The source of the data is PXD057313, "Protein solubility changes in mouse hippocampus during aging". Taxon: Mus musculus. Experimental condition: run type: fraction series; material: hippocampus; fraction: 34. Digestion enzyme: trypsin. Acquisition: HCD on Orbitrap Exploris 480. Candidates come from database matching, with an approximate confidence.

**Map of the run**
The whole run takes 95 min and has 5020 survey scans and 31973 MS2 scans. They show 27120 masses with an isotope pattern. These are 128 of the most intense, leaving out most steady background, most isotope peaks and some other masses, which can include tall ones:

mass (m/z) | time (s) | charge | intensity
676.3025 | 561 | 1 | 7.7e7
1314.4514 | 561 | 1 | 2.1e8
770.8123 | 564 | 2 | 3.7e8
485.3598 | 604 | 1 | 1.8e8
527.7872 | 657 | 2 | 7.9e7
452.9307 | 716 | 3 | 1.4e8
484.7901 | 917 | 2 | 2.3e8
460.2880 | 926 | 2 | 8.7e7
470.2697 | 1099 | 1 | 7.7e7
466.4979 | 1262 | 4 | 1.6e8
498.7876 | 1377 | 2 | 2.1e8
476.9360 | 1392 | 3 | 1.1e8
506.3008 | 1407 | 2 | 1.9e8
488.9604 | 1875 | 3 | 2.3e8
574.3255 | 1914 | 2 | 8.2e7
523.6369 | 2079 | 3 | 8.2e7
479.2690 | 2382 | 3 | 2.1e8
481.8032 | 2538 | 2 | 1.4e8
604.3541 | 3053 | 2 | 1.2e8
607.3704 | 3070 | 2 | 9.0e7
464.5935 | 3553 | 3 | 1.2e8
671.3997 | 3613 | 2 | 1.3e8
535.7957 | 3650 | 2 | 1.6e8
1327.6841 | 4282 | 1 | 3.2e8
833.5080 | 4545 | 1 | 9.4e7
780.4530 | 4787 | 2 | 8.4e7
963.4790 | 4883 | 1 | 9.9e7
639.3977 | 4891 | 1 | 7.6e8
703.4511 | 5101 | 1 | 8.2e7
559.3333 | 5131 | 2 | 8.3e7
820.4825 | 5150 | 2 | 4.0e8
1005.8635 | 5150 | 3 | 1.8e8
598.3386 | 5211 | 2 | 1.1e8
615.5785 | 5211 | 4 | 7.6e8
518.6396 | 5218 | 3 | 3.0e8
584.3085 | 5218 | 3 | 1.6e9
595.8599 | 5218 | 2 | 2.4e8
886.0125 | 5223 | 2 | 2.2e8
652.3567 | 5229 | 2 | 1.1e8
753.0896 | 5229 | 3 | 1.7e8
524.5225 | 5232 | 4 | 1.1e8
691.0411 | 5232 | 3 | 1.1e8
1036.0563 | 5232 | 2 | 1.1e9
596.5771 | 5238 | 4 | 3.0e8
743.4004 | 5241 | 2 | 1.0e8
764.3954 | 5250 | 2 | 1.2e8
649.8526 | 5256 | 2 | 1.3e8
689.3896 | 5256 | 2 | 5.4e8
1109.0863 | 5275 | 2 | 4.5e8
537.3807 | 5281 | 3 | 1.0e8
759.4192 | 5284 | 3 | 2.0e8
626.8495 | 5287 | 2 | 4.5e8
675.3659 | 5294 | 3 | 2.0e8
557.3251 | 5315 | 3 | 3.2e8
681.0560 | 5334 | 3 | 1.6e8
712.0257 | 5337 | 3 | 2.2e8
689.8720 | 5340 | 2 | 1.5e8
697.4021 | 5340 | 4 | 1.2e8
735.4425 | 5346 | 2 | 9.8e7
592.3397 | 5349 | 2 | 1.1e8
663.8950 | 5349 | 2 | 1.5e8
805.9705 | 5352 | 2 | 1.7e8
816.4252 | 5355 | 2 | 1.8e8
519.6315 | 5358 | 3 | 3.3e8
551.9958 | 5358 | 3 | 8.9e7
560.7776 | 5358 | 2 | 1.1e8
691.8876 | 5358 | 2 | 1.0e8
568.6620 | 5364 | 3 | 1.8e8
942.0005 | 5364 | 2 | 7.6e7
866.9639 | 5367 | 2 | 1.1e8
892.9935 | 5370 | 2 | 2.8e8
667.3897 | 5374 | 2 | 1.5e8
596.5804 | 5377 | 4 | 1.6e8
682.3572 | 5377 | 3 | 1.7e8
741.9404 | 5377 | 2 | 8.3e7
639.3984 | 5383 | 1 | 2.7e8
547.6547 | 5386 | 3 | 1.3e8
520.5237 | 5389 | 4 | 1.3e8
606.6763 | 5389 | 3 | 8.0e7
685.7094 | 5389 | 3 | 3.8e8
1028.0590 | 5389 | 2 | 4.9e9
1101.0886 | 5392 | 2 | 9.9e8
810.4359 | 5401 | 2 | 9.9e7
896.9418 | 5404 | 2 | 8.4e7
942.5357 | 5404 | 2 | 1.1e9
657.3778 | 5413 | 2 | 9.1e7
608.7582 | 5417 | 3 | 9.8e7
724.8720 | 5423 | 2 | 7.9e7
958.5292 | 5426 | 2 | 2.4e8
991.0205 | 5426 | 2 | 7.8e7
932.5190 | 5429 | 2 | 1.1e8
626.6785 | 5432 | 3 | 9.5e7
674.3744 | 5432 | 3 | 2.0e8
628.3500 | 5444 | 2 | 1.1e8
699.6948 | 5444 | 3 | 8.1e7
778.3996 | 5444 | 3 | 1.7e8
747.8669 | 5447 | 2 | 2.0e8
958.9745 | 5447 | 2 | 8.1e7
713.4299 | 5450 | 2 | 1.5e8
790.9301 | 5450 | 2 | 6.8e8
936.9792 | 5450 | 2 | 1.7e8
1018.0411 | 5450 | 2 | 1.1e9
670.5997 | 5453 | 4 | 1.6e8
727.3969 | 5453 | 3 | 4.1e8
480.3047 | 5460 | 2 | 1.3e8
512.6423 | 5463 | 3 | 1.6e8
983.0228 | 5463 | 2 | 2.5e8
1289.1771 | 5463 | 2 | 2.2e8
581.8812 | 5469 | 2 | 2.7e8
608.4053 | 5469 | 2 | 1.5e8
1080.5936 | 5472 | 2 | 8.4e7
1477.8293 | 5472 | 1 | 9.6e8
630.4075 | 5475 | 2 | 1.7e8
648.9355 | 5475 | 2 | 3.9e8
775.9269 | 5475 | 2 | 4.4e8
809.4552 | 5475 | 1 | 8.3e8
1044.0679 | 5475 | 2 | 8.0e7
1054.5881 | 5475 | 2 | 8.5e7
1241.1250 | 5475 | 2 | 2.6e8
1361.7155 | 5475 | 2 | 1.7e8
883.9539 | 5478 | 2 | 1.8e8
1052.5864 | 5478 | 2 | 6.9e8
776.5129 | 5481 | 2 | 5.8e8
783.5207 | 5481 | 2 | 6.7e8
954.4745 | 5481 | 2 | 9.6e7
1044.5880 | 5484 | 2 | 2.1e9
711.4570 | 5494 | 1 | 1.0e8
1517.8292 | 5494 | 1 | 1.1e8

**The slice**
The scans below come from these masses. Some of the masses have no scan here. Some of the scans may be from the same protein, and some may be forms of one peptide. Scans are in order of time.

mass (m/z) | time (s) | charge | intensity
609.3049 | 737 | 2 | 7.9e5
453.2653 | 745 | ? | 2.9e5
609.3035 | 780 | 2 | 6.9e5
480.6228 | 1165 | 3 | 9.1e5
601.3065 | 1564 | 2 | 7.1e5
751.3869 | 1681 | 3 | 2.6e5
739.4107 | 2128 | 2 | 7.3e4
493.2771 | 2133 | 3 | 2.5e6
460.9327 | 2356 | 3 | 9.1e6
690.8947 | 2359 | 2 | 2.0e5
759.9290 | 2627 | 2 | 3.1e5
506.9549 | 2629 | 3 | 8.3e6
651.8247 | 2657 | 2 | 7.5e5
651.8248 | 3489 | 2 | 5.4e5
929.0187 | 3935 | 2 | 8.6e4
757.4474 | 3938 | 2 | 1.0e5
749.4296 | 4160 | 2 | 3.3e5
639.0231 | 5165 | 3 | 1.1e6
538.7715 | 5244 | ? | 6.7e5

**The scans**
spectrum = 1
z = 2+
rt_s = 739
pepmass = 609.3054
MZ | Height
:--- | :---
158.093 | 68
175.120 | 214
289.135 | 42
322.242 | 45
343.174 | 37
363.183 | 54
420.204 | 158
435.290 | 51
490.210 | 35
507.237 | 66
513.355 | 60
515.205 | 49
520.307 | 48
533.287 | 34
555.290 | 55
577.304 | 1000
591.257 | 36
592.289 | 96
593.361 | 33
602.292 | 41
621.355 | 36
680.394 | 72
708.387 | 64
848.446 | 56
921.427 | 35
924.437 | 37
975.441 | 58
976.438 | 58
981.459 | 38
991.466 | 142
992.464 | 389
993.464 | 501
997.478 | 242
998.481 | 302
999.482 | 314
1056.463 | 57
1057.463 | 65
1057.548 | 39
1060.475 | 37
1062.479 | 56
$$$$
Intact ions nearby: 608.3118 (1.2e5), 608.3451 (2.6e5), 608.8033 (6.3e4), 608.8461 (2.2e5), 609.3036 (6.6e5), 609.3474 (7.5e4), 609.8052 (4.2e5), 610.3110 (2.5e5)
Match: (tmtpro)-SQTSM(ox)GMR
Certainty: probable, 90%
Not ruled out: none close
Peak annotations:
y1-NH3: 158.093
y1: 175.120
y2-NH3: 289.135
y3: 363.183
b2: 520.307
prec-CH4SO++: 577.304
a3: 593.361
b3: 621.355
a4: 680.394
b4: 708.387
b6-CH4SO: 848.446

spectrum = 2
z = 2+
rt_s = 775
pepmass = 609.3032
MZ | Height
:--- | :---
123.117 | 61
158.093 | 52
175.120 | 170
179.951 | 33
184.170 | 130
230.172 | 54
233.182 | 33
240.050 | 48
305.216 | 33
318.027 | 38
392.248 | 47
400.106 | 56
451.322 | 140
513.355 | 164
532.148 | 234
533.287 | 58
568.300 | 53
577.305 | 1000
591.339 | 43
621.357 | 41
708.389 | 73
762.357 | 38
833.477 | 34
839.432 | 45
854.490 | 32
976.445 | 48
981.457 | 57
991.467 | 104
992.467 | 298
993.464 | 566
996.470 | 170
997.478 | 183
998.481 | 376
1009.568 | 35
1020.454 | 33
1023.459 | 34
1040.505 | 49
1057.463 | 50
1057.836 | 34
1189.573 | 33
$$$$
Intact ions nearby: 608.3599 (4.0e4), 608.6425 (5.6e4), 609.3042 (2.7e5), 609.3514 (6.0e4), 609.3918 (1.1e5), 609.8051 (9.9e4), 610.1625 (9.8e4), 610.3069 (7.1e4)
The same precursor as scan 1. A modification may sit on another residue here, which would move the fragments between the two sites. Recurring here: scan 1's b3, b4 and y1.
Match: (tmtpro)-SQTSMGM(ox)R
Certainty: likely, 70%
Not ruled out: (tmtpro)-SQTSM(ox)GMR, unlikely, 20%
These differ only in where the modification sits.
Peak annotations, assuming the first:
y1-NH3: 158.093
y1: 175.120
tag ion: 305.216
b1: 392.248
prec-CH4SO++: 577.305
b3: 621.357
b4: 708.389
y7-CH4SO: 762.357
b5: 839.432

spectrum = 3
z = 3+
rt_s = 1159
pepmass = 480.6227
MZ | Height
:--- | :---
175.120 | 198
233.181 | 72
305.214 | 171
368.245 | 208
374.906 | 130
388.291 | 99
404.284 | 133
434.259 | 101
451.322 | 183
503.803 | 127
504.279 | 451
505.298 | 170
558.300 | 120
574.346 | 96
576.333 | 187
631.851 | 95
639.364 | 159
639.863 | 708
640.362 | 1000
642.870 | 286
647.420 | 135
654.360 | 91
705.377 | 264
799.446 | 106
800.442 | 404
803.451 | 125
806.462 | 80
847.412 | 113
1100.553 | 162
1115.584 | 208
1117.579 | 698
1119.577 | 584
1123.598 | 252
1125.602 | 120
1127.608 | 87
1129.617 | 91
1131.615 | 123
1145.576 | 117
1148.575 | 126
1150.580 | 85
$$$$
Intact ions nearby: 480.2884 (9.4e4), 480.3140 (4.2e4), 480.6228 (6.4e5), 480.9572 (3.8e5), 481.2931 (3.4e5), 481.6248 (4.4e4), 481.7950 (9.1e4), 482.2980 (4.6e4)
Match: (tmtpro)-EAAEAGRK(tmtpro)
Certainty: confident, 98%
Not ruled out: none close
Peak annotations:
tag ion: 305.214
y4++: 368.245
b1: 434.259
y1: 451.322
y7++: 503.803
b2: 505.298
b3: 576.333
y3-NH3: 647.420
b4: 705.377

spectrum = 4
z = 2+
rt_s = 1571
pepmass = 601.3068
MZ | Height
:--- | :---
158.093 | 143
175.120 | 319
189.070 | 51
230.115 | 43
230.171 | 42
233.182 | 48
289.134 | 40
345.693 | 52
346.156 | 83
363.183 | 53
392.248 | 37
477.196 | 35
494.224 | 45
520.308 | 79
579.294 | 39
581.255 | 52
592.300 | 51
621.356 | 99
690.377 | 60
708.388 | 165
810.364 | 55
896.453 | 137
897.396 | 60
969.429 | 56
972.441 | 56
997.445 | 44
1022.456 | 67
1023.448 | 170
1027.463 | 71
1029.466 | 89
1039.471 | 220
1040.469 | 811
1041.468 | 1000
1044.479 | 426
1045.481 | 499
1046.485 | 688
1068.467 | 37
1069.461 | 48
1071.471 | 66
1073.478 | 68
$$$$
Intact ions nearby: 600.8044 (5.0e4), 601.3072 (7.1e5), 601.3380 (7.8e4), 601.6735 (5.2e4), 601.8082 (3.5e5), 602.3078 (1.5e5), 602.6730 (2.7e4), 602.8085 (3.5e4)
Against scan 1, this peptide measures about 16.00 Da lighter. Recurring here: scan 1's b2, b3, b4, y1 and y3.
Match: (tmtpro)-SQTSMGMR
Certainty: confident, 99%
Not ruled out: none close
Peak annotations:
y1-NH3: 158.093
y1: 175.120
y2-NH3: 289.134
y3-NH3: 346.156
y3: 363.183
b1: 392.248
y4-NH3: 477.196
y4: 494.224
b2: 520.308
y5: 581.255
prec-H2O++: 592.300
b3: 621.356
b4-H2O: 690.377
b4: 708.388
y7: 810.364
b6: 896.453

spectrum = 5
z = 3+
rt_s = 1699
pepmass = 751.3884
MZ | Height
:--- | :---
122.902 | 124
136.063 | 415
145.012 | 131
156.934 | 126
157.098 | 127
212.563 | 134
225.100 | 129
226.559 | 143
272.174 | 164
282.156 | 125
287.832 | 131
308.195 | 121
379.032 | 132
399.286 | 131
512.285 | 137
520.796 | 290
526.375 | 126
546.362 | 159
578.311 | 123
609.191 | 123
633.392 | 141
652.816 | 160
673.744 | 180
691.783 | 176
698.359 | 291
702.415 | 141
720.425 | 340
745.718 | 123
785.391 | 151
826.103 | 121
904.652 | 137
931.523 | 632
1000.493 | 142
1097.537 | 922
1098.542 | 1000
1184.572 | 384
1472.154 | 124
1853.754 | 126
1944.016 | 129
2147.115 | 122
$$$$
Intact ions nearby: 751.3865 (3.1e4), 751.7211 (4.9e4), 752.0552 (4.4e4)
Match: (tmtpro)-QLSSPNHSPSQSPNQSPR
Certainty: confident, 99%
Not ruled out: none close
Peak annotations:
int HS: 225.100
y2: 272.174
b2: 546.362
b8++: 578.311
b3: 633.392
y6: 698.359
b4-H2O: 702.415
b4: 720.425
prec-NH3+++: 745.718
y7: 785.391
b6: 931.523
y9: 1000.493
y10: 1097.537
y10 13C: 1098.542
y11: 1184.572

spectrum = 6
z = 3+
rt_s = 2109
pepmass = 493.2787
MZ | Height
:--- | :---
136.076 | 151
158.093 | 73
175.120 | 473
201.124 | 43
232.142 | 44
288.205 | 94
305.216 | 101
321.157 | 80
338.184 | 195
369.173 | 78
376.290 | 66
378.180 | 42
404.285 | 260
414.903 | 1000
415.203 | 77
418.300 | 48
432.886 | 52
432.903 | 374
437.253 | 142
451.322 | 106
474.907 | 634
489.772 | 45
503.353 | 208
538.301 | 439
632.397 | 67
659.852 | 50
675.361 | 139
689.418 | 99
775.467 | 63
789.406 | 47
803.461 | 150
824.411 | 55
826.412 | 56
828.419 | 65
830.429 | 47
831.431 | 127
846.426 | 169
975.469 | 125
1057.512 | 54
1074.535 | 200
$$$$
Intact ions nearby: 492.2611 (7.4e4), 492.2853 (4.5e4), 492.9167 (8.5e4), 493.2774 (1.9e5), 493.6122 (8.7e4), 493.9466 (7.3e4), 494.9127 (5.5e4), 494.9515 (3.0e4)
Match: (tmtpro)-VVEGNHTVYR
Certainty: confident, 99%
Not ruled out: none close
Peak annotations:
immonium Y: 136.076
y1-NH3: 158.093
y1: 175.120
int TV: 201.124
tag ion: 305.216
y2-NH3: 321.157
y2: 338.184
a1: 376.290
b1: 404.285
y7-NH3++: 415.203
y3: 437.253
b2: 503.353
y4: 538.301
b3: 632.397
y5: 675.361
b4: 689.418
a5: 775.467
y6: 789.406
b5: 803.461
y7-H2O: 828.419
y7: 846.426
y8: 975.469
y9-NH3: 1057.512
y9: 1074.535

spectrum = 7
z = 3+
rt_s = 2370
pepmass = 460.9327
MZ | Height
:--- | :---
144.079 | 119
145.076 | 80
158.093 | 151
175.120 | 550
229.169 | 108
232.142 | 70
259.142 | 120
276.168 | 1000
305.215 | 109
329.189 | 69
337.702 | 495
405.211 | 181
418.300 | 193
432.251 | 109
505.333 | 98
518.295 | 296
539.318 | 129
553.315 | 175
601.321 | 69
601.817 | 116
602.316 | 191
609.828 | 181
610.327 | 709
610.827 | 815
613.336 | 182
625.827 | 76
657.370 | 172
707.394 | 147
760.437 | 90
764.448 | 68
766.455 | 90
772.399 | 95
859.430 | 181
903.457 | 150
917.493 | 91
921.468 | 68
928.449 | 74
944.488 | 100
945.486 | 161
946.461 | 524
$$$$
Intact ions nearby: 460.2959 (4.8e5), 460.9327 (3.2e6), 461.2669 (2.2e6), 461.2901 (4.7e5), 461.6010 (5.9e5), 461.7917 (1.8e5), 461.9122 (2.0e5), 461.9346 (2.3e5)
Match: (tmtpro)-LSSDRLETR
Certainty: confident, 99%
Not ruled out: none close
Peak annotations:
y1-NH3: 158.093
y1: 175.120
y2-NH3: 259.142
y2: 276.168
tag ion: 305.215
y5-NH3++: 329.189
y5++: 337.702
y3: 405.211
b1: 418.300
b5++: 432.251
b2: 505.333
y4: 518.295
b7++: 553.315
y5-NH3: 657.370
b4: 707.394
y6-NH3: 772.399
y7-NH3: 859.430
y8-H2O: 945.486
y8-NH3: 946.461

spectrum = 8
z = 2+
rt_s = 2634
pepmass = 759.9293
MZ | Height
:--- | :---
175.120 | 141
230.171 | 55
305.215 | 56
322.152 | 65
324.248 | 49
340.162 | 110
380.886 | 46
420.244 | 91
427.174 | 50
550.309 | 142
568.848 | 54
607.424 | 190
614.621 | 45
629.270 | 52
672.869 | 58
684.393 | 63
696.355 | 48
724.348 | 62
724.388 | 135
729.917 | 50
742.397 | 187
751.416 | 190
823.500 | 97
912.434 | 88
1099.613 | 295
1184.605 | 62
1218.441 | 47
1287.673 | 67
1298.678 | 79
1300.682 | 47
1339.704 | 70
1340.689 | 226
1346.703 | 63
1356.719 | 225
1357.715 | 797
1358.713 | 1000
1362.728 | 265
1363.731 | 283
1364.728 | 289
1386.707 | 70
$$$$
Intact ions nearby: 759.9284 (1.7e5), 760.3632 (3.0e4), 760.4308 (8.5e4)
Match: (tmtpro)-DFESEK(tmtpro)R
Certainty: probable, 85%
Not ruled out: none close
Peak annotations:
y1: 175.120
tag ion: 305.215
b1: 420.244
y6++: 550.309
y2: 607.424
b6++: 672.869
b3: 696.355
prec-NH3++: 751.416
y4: 823.500
b5: 912.434
y6: 1099.613

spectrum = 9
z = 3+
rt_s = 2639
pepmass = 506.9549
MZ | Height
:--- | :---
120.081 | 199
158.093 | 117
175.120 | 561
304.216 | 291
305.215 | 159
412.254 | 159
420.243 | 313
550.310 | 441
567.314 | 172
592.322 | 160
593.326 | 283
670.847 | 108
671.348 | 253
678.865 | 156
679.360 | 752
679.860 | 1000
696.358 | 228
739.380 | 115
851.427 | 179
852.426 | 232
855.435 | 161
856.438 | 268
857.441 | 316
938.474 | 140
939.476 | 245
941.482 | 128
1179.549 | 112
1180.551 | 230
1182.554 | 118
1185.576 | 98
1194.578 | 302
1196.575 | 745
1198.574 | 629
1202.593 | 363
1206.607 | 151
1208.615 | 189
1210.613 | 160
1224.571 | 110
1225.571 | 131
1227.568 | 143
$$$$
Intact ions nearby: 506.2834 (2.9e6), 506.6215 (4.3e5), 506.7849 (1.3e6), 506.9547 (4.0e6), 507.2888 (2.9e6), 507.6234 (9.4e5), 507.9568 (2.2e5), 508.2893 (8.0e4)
The same neutral mass as scan 8, at another charge and at about the same time. Shared peaks include that scan's b1, b3, y1 and y6++.
Match: (tmtpro)-DFESEK(tmtpro)R
Certainty: confident, 98%
Not ruled out: none close
Peak annotations:
immonium F: 120.081
y1-NH3: 158.093
y1: 175.120
y2++: 304.216
tag ion: 305.215
y4++: 412.254
b1: 420.243
y6++: 550.310
b2: 567.314
b3: 696.358

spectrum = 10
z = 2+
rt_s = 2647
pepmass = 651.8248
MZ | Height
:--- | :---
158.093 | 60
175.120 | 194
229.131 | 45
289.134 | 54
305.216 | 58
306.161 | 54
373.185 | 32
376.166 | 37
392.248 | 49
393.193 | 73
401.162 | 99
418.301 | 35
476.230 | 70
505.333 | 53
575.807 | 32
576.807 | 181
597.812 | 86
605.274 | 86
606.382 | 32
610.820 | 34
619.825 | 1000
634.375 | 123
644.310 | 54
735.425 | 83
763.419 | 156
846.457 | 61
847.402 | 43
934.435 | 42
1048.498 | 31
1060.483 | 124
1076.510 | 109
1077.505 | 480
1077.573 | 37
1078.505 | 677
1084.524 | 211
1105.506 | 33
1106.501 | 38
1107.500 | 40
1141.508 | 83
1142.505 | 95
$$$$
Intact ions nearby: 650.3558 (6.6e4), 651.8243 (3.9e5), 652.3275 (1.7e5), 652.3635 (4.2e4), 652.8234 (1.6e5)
Match: (tmtpro)-SLEEM(ox)SMR
Certainty: confident, 99%
Not ruled out: none close
Peak annotations:
y1-NH3: 158.093
y1: 175.120
y2-NH3: 289.134
tag ion: 305.216
y2: 306.161
y3-NH3: 376.166
b1: 392.248
y3: 393.193
y4-CH4SO: 476.230
b2: 505.333
y5-CH4SO: 605.274
a3: 606.382
prec-CH4SO++: 619.825
b3: 634.375
a4: 735.425
b4: 763.419
b5-CH4SO: 846.457
y7-CH4SO: 847.402

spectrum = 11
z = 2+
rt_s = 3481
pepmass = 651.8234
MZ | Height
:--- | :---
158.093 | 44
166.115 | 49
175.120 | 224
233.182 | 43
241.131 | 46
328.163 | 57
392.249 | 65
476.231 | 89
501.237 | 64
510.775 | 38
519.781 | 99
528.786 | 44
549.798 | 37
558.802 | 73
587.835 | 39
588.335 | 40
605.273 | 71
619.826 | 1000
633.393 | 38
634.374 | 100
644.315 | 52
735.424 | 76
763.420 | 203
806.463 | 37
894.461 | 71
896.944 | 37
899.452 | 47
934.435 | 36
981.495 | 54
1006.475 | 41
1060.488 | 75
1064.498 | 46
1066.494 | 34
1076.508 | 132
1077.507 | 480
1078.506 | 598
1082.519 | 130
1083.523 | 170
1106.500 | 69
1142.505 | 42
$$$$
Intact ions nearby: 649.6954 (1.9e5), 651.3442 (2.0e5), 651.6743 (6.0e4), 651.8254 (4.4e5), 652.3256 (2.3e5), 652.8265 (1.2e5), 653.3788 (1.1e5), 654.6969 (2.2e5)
Same precursor as scan 10, but 14 min later. A modification may sit on another residue here, which would move the fragments between the two sites. The peaks in common include that scan's b1, b3, b4 and y1.
Match: (tmtpro)-SLEEMSM(ox)R
Certainty: confident, 98%
Not ruled out: none close
Peak annotations:
y1-NH3: 158.093
y1: 175.120
b1: 392.249
y4-CH4SO: 476.231
y5-CH4SO: 605.273
prec-CH4SO++: 619.826
b3: 634.374
a4: 735.424
b4: 763.420
b5: 894.461
b6: 981.495

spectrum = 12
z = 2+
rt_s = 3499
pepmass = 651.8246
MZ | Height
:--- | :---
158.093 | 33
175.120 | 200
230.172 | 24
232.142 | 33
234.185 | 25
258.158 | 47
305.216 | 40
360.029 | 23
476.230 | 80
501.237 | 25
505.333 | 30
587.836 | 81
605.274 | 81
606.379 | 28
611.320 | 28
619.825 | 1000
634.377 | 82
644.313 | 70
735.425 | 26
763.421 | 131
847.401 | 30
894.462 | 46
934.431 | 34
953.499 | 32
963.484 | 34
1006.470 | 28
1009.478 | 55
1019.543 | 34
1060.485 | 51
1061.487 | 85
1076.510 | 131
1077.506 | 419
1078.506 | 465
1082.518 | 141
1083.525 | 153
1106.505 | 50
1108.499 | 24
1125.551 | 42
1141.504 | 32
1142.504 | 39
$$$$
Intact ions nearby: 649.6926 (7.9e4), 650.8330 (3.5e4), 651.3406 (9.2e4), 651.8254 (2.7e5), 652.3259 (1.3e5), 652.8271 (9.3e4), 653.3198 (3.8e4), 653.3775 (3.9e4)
The same precursor as scan 10, but 14 min later. A modification may sit on another residue here, which would move the fragments between the two sites. The peaks in common include scan 10's b2, b3, b4 and y1.
Match: (tmtpro)-SLEEMSM(ox)R
Certainty: probable, 90%
Not ruled out: none close
Peak annotations:
y1-NH3: 158.093
y1: 175.120
y2-CH4SO: 258.158
tag ion: 305.216
y4-CH4SO: 476.230
b2: 505.333
y5-CH4SO: 605.274
a3: 606.379
prec-CH4SO++: 619.825
b3: 634.377
a4: 735.425
b4: 763.421
y7-CH4SO: 847.401
b5: 894.462
b6-H2O: 963.484

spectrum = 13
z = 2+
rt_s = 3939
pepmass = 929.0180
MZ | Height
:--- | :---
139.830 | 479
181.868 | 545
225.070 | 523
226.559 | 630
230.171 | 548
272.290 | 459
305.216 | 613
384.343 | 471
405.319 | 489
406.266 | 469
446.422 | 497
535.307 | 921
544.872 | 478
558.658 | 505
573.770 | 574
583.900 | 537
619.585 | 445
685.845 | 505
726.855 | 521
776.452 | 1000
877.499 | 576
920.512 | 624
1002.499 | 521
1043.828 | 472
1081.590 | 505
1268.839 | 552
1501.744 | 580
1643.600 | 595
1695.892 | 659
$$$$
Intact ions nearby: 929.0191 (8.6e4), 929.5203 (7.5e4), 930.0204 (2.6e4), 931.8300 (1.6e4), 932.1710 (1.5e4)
Match: (tmtpro)-TELQTTNAENK(tmtpro)
Certainty: probable, 90%
Not ruled out: none close
Peak annotations:
tag ion: 305.216
b1: 406.266
b2: 535.307
b4: 776.452
b5: 877.499
prec-NH3++: 920.512
y7: 1081.590

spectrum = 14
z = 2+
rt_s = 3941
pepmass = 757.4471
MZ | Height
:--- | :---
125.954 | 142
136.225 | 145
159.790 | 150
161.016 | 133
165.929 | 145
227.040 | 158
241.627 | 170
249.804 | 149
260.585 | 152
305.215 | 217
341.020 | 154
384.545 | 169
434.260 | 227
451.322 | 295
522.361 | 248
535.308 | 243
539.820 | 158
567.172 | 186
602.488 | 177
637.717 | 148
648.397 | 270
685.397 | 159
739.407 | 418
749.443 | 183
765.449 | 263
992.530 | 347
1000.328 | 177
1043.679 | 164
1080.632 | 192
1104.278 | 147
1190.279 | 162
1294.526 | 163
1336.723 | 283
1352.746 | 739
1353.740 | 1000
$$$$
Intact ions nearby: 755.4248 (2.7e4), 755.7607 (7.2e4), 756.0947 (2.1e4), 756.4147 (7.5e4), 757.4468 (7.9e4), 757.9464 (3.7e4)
Match: (tmtpro)-ETLTNEAK(tmtpro)
Certainty: confident, 99%
Not ruled out: none close
Peak annotations:
tag ion: 305.215
b1: 434.260
y1: 451.322
y2: 522.361
b2: 535.308
b3: 648.397
b4: 749.443
y4: 765.449
b6: 992.530
y7: 1080.632

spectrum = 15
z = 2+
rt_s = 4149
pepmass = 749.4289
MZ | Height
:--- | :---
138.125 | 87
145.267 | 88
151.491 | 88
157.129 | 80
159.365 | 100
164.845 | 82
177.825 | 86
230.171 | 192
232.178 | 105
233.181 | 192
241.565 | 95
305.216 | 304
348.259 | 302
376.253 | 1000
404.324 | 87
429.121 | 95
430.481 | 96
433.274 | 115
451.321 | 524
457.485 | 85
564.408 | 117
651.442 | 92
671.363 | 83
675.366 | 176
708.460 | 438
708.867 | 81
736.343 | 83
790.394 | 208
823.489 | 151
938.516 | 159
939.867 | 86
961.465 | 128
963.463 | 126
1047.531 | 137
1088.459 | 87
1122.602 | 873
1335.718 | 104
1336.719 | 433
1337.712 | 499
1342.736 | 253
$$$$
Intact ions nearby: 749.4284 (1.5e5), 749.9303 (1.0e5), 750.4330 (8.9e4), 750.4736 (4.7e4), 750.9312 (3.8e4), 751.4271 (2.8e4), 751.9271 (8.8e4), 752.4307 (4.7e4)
Match: (tmtpro)-APSDDGSLK(tmtpro)
Certainty: confident, 99%
Not ruled out: none close
Peak annotations:
tag ion: 305.216
a1: 348.259
b1: 376.253
y1: 451.321
y2: 564.408
y3: 651.442
b4: 675.366
y4: 708.460
b5: 790.394
y5: 823.489
y6: 938.516
b8: 1047.531
y8: 1122.602

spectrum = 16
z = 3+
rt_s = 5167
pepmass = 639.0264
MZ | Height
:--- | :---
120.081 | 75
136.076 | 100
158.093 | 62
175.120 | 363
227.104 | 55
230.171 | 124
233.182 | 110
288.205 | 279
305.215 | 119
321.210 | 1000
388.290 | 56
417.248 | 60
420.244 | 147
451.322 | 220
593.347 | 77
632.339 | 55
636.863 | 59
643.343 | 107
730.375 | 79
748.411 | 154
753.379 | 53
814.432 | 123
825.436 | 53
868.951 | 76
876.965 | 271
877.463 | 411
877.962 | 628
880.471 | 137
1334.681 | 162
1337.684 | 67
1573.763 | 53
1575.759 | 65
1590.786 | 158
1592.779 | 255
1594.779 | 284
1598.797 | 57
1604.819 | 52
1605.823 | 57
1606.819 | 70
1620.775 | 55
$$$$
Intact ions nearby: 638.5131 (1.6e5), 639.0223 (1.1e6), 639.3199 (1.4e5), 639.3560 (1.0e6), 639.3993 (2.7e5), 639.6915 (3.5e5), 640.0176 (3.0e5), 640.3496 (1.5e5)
Match: (tmtpro)-DGFEK(tmtpro)SPEELR
Certainty: probable, 90%
Not ruled out: none close
Peak annotations:
immonium F: 120.081
y1-NH3: 158.093
y1: 175.120
y2: 288.205
tag ion: 305.215
y3: 417.248
b1: 420.244
b5++: 593.347
b6++: 636.863
y5: 643.343
y6: 730.375
y10++: 748.411
b4: 753.379
b9++: 814.432

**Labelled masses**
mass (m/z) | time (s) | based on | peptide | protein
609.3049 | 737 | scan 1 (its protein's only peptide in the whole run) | (tmtpro)-SQTSM(ox)GMR | Micu1 (rests on one peptide)
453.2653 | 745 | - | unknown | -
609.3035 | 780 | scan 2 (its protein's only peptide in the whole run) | (tmtpro)-SQTSMGM(ox)R (site uncertain) | Micu1 (rests on one peptide)
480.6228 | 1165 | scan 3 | (tmtpro)-EAAEAGRK(tmtpro) | Myo18a
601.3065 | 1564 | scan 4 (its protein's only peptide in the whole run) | (tmtpro)-SQTSMGMR | Micu1 (rests on one peptide)
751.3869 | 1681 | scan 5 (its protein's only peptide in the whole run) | (tmtpro)-QLSSPNHSPSQSPNQSPR | Fmn2 (rests on one peptide)
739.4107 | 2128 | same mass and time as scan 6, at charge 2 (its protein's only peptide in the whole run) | (tmtpro)-VVEGNHTVYR | Cyth1 (rests on one peptide)
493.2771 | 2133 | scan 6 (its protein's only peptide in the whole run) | (tmtpro)-VVEGNHTVYR | Cyth1 (rests on one peptide)
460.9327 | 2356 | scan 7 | (tmtpro)-LSSDRLETR | Myo18a
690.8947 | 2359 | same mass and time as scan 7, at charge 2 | (tmtpro)-LSSDRLETR | Myo18a
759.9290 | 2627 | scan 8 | (tmtpro)-DFESEK(tmtpro)R | Myo18a
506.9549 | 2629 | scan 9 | (tmtpro)-DFESEK(tmtpro)R | Myo18a
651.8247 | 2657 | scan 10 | (tmtpro)-SLEEM(ox)SMR | Myo18a
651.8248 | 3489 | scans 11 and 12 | (tmtpro)-SLEEMSM(ox)R | Myo18a
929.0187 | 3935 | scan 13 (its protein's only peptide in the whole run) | (tmtpro)-TELQTTNAENK(tmtpro) | Slc4a1ap (rests on one peptide)
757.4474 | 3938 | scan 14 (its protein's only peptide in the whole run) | (tmtpro)-ETLTNEAK(tmtpro) | Pcnt (rests on one peptide)
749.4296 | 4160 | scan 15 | (tmtpro)-APSDDGSLK(tmtpro) | Myo18a
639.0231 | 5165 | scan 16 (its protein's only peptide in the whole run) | (tmtpro)-DGFEK(tmtpro)SPEELR | Tst (rests on one peptide)
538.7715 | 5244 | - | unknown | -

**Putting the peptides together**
- Scans 3, 7, 8, 9, 10, 11, 12 and 15: 5 peptides of Unconventional myosin-XVIIIa (Myo18a, Q9JMH9). These scans cover residues 35-42, 680-687, 1278-1286, 1643-1649 and 1992-2000 of its 2050 residues.